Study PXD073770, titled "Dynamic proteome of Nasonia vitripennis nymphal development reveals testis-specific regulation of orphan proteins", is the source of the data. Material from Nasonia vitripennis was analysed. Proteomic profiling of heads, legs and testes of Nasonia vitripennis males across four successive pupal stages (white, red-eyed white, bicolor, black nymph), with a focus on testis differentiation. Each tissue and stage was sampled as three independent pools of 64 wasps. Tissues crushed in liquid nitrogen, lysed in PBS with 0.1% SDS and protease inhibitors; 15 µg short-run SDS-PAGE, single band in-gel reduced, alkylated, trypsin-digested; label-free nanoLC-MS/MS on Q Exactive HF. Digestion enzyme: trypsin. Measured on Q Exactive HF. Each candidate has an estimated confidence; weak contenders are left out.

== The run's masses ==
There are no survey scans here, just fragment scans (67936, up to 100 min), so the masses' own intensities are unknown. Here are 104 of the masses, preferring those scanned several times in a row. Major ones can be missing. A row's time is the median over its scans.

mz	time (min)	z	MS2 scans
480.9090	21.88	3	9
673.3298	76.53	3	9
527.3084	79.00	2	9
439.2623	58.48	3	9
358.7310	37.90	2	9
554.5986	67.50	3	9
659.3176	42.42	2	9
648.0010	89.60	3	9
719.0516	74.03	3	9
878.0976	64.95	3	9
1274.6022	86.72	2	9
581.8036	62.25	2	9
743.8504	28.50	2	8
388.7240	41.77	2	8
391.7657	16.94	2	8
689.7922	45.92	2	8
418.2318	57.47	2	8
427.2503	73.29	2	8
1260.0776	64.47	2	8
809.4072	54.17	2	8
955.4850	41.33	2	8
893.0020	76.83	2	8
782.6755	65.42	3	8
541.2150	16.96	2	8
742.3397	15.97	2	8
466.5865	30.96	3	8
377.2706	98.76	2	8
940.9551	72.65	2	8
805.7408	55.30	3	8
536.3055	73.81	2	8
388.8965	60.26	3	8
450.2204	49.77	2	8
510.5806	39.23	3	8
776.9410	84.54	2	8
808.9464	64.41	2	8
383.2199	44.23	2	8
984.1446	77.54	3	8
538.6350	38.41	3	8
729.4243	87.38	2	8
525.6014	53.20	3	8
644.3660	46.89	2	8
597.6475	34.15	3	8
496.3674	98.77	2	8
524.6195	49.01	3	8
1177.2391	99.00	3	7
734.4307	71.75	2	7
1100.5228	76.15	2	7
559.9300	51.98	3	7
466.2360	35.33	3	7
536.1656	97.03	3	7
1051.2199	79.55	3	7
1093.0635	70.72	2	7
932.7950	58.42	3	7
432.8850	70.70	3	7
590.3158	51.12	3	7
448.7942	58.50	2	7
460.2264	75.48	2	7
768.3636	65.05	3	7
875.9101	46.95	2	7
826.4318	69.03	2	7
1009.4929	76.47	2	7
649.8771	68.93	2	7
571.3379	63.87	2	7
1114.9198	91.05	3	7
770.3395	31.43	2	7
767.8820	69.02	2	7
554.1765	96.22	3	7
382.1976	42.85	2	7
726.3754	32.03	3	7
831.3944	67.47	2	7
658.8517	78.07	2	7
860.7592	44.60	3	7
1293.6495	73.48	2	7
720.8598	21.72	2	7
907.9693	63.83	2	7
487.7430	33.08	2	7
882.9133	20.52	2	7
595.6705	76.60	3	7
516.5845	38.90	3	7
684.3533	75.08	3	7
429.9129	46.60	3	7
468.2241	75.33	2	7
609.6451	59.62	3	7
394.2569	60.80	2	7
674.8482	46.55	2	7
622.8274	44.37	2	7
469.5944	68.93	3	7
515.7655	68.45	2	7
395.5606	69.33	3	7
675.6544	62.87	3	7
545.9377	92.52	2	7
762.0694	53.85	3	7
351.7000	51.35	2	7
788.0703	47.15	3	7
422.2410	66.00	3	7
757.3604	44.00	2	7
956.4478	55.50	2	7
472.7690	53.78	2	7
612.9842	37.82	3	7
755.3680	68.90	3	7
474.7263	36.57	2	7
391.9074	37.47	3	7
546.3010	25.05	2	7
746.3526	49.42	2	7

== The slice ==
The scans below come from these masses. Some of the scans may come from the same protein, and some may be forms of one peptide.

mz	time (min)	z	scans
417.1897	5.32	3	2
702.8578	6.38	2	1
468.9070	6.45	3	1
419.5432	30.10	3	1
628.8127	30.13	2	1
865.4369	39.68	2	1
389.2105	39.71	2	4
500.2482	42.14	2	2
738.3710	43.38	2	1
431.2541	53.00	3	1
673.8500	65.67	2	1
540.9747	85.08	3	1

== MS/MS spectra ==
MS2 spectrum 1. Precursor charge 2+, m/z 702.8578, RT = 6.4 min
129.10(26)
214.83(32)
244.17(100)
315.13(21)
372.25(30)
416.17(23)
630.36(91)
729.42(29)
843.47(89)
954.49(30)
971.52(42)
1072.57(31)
Identified fragments: 244.17 [y2+ +PK]; 372.25 [y3+ +K]; 630.36 [y6+ +GNS]; 729.42 [y7+ +V]; 843.47 [y8+ +N]; 971.52 [y9+ +Q]; 1072.57 [y10+ +T]; 129.10 [y1-H2O+]; 954.49 [y9-NH3+]; 315.13 [b4-H2O+]; 416.17 [b5-H2O+]
Peptide: SGSTTQNVGNSKPK, 0.99
Protein: Large ribosomal subunit protein bL27m (100113994, A0A7M7QW26)

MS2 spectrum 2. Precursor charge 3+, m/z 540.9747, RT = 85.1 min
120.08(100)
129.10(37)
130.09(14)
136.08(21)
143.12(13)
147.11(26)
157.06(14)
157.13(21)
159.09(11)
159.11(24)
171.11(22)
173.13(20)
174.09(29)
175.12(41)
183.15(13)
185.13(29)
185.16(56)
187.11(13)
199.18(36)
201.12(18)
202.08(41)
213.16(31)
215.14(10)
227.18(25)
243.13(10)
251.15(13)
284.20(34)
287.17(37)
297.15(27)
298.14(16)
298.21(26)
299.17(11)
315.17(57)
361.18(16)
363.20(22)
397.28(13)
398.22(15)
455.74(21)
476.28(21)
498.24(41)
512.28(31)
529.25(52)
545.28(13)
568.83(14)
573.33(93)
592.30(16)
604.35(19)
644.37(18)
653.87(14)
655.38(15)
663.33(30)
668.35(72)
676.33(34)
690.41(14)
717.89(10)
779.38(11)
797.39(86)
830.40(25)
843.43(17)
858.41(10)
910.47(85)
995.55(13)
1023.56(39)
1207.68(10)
Identified fragments: 175.12 [y1+ +R]; 361.18 [y3+ +AD]; 498.24 [y4+ +H]; 668.35 [y6+ +GI]; 797.39 [y7+ +E]; 910.47 [y8+ +L]; 455.74 [y8++]; 1023.56 [y9+ +L]; 512.28 [y9++]; 568.83 [y10++ +L]; 1207.68 [y11+ +A]; 604.35 [y11++]; 653.87 [y12++ +V]; 202.08 [b2+ +NS]; 315.17 [b3+ +L]; 779.38 [y7-H2O+]; 297.15 [b3-H2O+]; 298.14 [b3-NH3+]; 174.09 [a2+]; 287.17 [a3+]; 284.20 [internal LVA]; 298.21 [internal ALL]; 397.28 [internal LVAL]
Peptide: NSLVALLLEGIHADR, 0.99
Protein: Cullin-2 (100114184, A0A7M7Q3V9)

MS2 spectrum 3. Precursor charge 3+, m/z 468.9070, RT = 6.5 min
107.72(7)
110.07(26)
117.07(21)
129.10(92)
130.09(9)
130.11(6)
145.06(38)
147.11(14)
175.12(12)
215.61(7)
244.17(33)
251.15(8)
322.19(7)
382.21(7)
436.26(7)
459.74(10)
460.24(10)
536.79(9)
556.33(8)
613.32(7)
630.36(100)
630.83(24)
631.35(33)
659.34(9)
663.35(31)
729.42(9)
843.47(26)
The same neutral mass as scan 1, at another charge and at about the same time. Recurring here: scan 1's y2+, y6+, y7+ and y8+.
Identified fragments: 147.11 [y1+ +K]; 244.17 [y2+ +P]; 630.36 [y6+]; 729.42 [y7+ +V]; 843.47 [y8+ +N]; 536.79 [y10++ +TQ]; 630.83 [y12++ +ST]; 659.34 [y13++ +G]; 145.06 [b2+ +SG]; 129.10 [y1-H2O+]; 130.09 [y1-NH3+]; 613.32 [y6-NH3+]; 117.07 [a2+]; 130.11 [y1-H2O+ M+1]
Peptide: SGSTTQNVGNSKPK, 0.99
Protein: Large ribosomal subunit protein bL27m (100113994, A0A7M7QW26)

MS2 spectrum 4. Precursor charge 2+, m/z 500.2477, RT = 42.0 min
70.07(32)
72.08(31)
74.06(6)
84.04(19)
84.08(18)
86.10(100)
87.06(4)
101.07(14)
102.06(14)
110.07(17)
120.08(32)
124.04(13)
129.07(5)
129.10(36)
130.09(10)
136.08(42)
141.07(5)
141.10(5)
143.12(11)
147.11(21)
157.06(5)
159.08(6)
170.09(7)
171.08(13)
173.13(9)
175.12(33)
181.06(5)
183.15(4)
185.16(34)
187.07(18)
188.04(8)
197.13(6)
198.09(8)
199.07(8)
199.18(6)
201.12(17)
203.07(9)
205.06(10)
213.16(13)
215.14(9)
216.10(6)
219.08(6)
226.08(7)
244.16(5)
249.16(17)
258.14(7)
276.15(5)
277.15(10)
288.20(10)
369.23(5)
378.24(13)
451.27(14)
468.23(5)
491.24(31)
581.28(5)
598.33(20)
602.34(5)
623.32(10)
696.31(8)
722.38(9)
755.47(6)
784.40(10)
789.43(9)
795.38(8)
Identified fragments: 175.12 [y1+ +R]; 288.20 [y2+ +L]; 451.27 [y3+ +Y]; 598.33 [y4+ +F]; 784.40 [y6+ +GE]; 216.10 [b2+ +QS]; 198.09 [b2-H2O+]; 199.07 [b2-NH3+]; 101.07 [a1+]; 491.24 [precursor-H2O++]; 84.04 [Imm-E-H2O]; 86.10 [Imm-L/I]; 102.06 [Imm-E]; 120.08 [Imm-F]; 136.08 [Imm-Y]
Peptide: QSGEFYLR, 0.99
Protein: Cullin-2 (100114184, A0A7M7Q3V9)

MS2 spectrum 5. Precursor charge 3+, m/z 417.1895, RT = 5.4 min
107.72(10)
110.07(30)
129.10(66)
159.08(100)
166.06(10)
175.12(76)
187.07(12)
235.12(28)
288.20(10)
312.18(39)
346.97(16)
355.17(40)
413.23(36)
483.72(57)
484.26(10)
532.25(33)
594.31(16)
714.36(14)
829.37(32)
Identified fragments: 175.12 [y1+ +R]; 312.18 [y2+ +H]; 413.23 [y3+ +T]; 484.26 [y4+ +A]; 714.36 [y6+ +TE]; 829.37 [y7+ +D]; 483.72 [y8++ +H]; 532.25 [y9++ +P]; 355.17 [y9+++]; 187.07 [b2+ +DA]; 159.08 [a2+]; 235.12 [internal PH]; 110.07 [Imm-H]
Peptide: DAPHDTEATHR, 0.99
Protein: Cullin-2 (100114184, A0A7M7Q3V9)

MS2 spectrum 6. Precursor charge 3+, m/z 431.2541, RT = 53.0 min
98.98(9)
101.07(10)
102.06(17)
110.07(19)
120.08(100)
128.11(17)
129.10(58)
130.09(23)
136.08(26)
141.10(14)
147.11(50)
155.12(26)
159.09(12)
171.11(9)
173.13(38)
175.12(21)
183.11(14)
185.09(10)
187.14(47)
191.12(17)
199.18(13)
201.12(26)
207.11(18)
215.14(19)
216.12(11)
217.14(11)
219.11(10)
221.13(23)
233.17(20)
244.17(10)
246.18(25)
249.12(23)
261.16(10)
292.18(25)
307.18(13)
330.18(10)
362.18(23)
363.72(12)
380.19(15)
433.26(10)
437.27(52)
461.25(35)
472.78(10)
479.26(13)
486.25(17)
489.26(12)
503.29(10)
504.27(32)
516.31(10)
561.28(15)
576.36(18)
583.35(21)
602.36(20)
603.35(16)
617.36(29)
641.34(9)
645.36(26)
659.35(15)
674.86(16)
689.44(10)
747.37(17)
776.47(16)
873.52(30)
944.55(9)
Identified fragments: 147.11 [y1+ +K]; 576.36 [y5+]; 689.44 [y6+ +I]; 776.47 [y7+ +S]; 873.52 [y8+ +P]; 437.27 [y8++]; 944.55 [y9+ +A]; 472.78 [y9++]; 201.12 [b2+ +VT]; 129.10 [y1-H2O+]; 130.09 [y1-NH3+]; 183.11 [b2-H2O+]; 330.18 [b3-H2O+]; 173.13 [a2+]; 120.08 [Imm-F]
Peptide: VTFAPSIGMIKK, 0.99
Protein: Cullin-2 (100114184, A0A7M7Q3V9)
Looks chimeric with: ELHVPTLEEVK [z=3] - 246.18 [y2+]; 380.19 [b3+]; 479.26 [b4+]; 504.27 [y4+]; 617.36 [y5+]

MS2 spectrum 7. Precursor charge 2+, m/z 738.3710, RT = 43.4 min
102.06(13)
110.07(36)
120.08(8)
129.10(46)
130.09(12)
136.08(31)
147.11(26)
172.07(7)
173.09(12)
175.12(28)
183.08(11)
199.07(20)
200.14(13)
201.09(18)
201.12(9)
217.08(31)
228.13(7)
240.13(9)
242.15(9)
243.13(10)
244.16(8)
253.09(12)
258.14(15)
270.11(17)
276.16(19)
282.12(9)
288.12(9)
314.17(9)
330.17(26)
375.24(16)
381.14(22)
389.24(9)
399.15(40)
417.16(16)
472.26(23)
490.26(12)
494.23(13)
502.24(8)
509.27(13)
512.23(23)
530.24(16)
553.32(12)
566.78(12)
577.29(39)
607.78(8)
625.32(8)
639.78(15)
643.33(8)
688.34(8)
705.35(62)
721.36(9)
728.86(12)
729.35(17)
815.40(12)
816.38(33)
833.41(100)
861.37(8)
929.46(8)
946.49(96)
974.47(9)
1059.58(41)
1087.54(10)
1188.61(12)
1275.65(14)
Identified fragments: 175.12 [y1+ +R]; 276.16 [y2+ +T]; 375.24 [y3+ +V]; 490.26 [y4+ +D]; 577.29 [y5+ +S]; 705.35 [y6+ +Q]; 833.41 [y7+ +Q]; 946.49 [y8+ +L]; 1059.58 [y9+ +L]; 1188.61 [y10+ +E]; 1275.65 [y11+ +S]; 201.09 [b2+ +EA]; 288.12 [b3+ +S]; 417.16 [b4+ +E]; 530.24 [b5+ +L]; 643.33 [b6+ +L]; 815.40 [y7-H2O+]; 816.38 [y7-NH3+]; 929.46 [y8-NH3+]; 183.08 [b2-H2O+]; 270.11 [b3-H2O+]; 399.15 [b4-H2O+]; 512.23 [b5-H2O+]; 625.32 [b6-H2O+]; 102.06 [a1+]; 173.09 [a2+]; 199.07 [internal SE-H2O]; 201.12 [internal VT]; 217.08 [internal SE]; 242.15 [internal LQ]; 243.13 [internal EL]; 330.17 [internal SEL]
Peptide: EASELLQQSDVTR, 0.99
Protein: Cullin-2 (100114184, A0A7M7Q3V9)

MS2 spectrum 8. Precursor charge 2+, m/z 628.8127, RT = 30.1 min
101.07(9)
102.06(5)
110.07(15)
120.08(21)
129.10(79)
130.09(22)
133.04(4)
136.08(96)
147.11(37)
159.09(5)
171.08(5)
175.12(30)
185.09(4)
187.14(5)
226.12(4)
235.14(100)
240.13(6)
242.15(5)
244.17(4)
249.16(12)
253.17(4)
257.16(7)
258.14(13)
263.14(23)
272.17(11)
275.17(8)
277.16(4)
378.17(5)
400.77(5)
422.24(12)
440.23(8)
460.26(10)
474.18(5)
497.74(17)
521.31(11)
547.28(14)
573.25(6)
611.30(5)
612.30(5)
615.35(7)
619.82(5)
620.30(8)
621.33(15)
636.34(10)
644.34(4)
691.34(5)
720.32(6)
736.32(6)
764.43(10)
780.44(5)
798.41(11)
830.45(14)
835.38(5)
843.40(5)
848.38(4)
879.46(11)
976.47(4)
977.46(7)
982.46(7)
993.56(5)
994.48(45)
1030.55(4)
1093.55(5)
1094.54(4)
Identified fragments: 147.11 [y1+ +K]; 275.17 [y2+ +Q]; 422.24 [y3+ +F]; 521.31 [y4+ +V]; 636.34 [y5+ +D]; 764.43 [y6+ +K]; 879.46 [y7+ +D]; 440.23 [y7++]; 994.48 [y8+ +D]; 497.74 [y8++]; 1093.55 [y9+ +V]; 547.28 [y9++]; 263.14 [b2+ +YV]; 378.17 [b3+ +D]; 736.32 [b6+ +DKD]; 835.38 [b7+ +V]; 982.46 [b8+ +F]; 129.10 [y1-H2O+]; 130.09 [y1-NH3+]; 257.16 [y2-H2O+]; 258.14 [y2-NH3+]; 976.47 [y8-H2O+]; 977.46 [y8-NH3+]; 235.14 [a2+]; 620.30 [precursor-NH3++]; 474.18 [internal DDKD]; 101.07 [Imm-Q]; 120.08 [Imm-F]; 136.08 [Imm-Y]
Peptide: YVDDKDVFQK, 0.99
Protein: Cullin-2 (100114184, A0A7M7Q3V9)

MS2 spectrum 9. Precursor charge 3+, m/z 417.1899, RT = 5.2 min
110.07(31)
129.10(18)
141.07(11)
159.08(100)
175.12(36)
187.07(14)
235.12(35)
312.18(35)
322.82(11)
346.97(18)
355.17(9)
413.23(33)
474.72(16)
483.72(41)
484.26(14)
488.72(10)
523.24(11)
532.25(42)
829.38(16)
The same precursor as scan 5 and at about the same time. Shared peaks include that scan's y1+, y2+, y3+, y4+, y7+, y8++, y9++ and y9+++.
Identified fragments: 175.12 [y1+ +R]; 312.18 [y2+ +H]; 413.23 [y3+ +T]; 484.26 [y4+ +A]; 829.38 [y7+ +DTE]; 483.72 [y8++ +H]; 322.82 [y8+++]; 532.25 [y9++ +P]; 355.17 [y9+++]; 187.07 [b2+ +DA]; 474.72 [y8-H2O++]; 523.24 [y9-H2O++]; 159.08 [a2+]; 235.12 [internal PH]; 110.07 [Imm-H]
Peptide: DAPHDTEATHR, 0.99
Protein: Cullin-2 (100114184, A0A7M7Q3V9)

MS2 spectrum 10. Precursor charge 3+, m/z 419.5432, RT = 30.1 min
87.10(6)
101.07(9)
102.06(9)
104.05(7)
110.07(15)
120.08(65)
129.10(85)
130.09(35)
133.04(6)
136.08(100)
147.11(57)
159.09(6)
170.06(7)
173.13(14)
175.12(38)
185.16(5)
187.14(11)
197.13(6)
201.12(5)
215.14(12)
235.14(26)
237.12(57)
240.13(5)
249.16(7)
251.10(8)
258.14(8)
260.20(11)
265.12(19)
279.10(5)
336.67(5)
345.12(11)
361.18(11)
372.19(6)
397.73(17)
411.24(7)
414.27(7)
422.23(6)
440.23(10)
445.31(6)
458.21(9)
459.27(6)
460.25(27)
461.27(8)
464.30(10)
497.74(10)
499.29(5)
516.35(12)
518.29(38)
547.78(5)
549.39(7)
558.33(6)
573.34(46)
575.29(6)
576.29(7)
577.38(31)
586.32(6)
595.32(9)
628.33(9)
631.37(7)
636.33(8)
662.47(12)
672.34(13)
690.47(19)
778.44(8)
Same neutral mass as scan 8, at another charge and at about the same time. The peaks in common include that scan's y1+, y3+, y5+, y7++ and y8++.
Identified fragments: 147.11 [y1+ +K]; 422.23 [y3+ +FQ]; 636.33 [y5+ +DV]; 440.23 [y7++ +DK]; 497.74 [y8++ +D]; 129.10 [y1-H2O+]; 130.09 [y1-NH3+]; 258.14 [y2-NH3+]; 235.14 [a2+]; 101.07 [Imm-Q]; 120.08 [Imm-F]; 136.08 [Imm-Y]
Peptide: YVDDKDVFQK, 0.99
Protein: Cullin-2 (100114184, A0A7M7Q3V9)

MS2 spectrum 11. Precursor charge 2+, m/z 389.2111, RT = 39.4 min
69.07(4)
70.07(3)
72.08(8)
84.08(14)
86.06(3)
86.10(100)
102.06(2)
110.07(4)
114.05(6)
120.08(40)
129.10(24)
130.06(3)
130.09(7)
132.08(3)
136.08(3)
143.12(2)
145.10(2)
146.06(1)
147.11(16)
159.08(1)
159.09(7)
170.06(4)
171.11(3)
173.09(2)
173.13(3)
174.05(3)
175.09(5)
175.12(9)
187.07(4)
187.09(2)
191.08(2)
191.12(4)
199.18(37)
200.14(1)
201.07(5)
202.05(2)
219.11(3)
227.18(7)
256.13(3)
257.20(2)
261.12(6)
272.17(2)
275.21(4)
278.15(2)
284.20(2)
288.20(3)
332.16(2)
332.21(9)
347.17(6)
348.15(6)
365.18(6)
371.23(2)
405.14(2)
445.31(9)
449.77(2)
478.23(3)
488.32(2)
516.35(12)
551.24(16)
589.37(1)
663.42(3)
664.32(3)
Identified fragments: 147.11 [y1+ +K]; 551.24 [y5+]; 227.18 [b2+ +IL]; 371.23 [b4+ +SG]; 129.10 [y1-H2O+]; 130.09 [y1-NH3+]; 199.18 [a2+]; 405.14 [internal SGME]; 84.08 [Imm-K-NH3]; 86.10 [Imm-L/I]; 102.06 [Imm-E]
Peptide: ILSGMEK, 0.50; or AVEISMK, 0.05
Protein: Uncharacterized protein (A0A7M7IP50), if the peptide is right

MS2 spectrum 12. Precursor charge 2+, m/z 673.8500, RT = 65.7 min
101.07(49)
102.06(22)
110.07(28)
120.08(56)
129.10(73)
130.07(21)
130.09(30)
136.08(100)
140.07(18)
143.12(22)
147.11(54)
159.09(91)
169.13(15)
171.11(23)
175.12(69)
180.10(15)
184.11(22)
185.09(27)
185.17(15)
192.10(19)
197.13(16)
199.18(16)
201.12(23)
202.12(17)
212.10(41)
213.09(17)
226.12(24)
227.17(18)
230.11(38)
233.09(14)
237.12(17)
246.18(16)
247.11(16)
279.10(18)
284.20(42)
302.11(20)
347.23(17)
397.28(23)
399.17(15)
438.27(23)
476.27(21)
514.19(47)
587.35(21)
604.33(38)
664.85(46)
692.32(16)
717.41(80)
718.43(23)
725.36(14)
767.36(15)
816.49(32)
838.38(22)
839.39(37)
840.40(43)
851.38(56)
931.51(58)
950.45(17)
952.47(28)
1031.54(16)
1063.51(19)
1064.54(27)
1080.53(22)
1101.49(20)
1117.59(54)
Identified fragments: 147.11 [y1+ +K]; 246.18 [y2+ +V]; 347.23 [y3+ +T]; 476.27 [y4+ +E]; 604.33 [y5+ +Q]; 717.41 [y6+ +L]; 816.49 [y7+ +V]; 931.51 [y8+ +D]; 1117.59 [y9+ +W]; 230.11 [b2+ +QT]; 129.10 [y1-H2O+]; 130.09 [y1-NH3+]; 212.10 [b2-H2O+]; 213.09 [b2-NH3+]; 399.17 [b3-NH3+]; 514.19 [b4-NH3+]; 725.36 [b6-H2O+]; 101.07 [a1+]; 202.12 [a2+]; 664.85 [precursor-H2O++]; 102.06 [Imm-E]; 159.09 [Imm-W]
Peptide: QTWDVLQETVK, 0.99
Protein: Cullin-2 (100114184, A0A7M7Q3V9)
Looks chimeric with: AVILVPSDEEFK [z=2] - 171.11 [b2+]; 284.20 [b3+]; 397.28 [b4+]; 851.38 [y7+]; 950.45 [y8+]

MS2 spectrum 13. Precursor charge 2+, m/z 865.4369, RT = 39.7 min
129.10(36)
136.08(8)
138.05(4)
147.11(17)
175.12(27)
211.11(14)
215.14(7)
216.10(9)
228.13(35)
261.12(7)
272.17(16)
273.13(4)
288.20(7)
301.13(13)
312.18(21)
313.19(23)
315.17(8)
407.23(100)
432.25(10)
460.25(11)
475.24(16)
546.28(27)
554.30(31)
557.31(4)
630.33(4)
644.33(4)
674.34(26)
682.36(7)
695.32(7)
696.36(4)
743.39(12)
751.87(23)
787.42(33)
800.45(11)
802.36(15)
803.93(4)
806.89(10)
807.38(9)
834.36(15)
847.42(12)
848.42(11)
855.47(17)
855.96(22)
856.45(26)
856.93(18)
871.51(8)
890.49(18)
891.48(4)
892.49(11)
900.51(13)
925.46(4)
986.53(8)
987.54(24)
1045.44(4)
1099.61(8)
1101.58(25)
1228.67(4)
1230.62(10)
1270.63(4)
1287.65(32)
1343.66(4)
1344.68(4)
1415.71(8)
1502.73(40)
Identified fragments: 175.12 [y1+ +R]; 312.18 [y2+ +H]; 475.24 [y3+ +Y]; 546.28 [y4+ +A]; 674.34 [y5+ +Q]; 787.42 [y6+ +L]; 900.51 [y7+ +L]; 987.54 [y8+ +S]; 1101.58 [y9+ +N]; 1230.62 [y10+ +E]; 1287.65 [y11+ +G]; 644.33 [y11++]; 1415.71 [y12+ +Q]; 1502.73 [y13+ +S]; 751.87 [y13++]; 228.13 [b2+ +VQ]; 315.17 [b3+ +S]; 1270.63 [y11-NH3+]; 806.89 [y14-H2O++]; 807.38 [y14-NH3++]; 211.11 [b2-NH3+]; 216.10 [internal QS]; 273.13 [internal YH-CO]; 301.13 [internal YH]; 313.19 [internal LQA]; 136.08 [Imm-Y]
Peptide: VQSQGENSLLQAYHR, 0.99
Protein: Cullin-2 (100114184, A0A7M7Q3V9)

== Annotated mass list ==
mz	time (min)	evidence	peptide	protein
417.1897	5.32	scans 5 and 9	DAPHDTEATHR	Cullin-2 (A0A7M7Q3V9)
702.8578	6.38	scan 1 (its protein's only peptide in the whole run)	SGSTTQNVGNSKPK	Large ribosomal subunit protein bL27m (A0A7M7QW26) (rests on one peptide)
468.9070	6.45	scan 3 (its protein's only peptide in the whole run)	SGSTTQNVGNSKPK	Large ribosomal subunit protein bL27m (A0A7M7QW26) (rests on one peptide)
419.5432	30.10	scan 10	YVDDKDVFQK	Cullin-2 (A0A7M7Q3V9)
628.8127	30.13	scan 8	YVDDKDVFQK	Cullin-2 (A0A7M7Q3V9)
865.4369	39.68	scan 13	VQSQGENSLLQAYHR	Cullin-2 (A0A7M7Q3V9)
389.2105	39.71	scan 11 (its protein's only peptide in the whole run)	ILSGMEK (uncertain)	Uncharacterized protein (A0A7M7IP50), if the peptide is right (rests on one peptide)
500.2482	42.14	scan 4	QSGEFYLR	Cullin-2 (A0A7M7Q3V9)
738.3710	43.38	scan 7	EASELLQQSDVTR	Cullin-2 (A0A7M7Q3V9)
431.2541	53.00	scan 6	VTFAPSIGMIKK	Cullin-2 (A0A7M7Q3V9)
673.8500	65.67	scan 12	QTWDVLQETVK	Cullin-2 (A0A7M7Q3V9)
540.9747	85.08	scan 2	NSLVALLLEGIHADR	Cullin-2 (A0A7M7Q3V9)

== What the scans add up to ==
- Scans 2, 4, 5, 6, 7, 8, 9, 10, 12 and 13: 8 peptides of Cullin-2 (100114184, A0A7M7Q3V9). These scans cover residues 12-22, 76-90, 160-174, 219-239, 430-439, 667-677 and 716-727 of its 752 residues.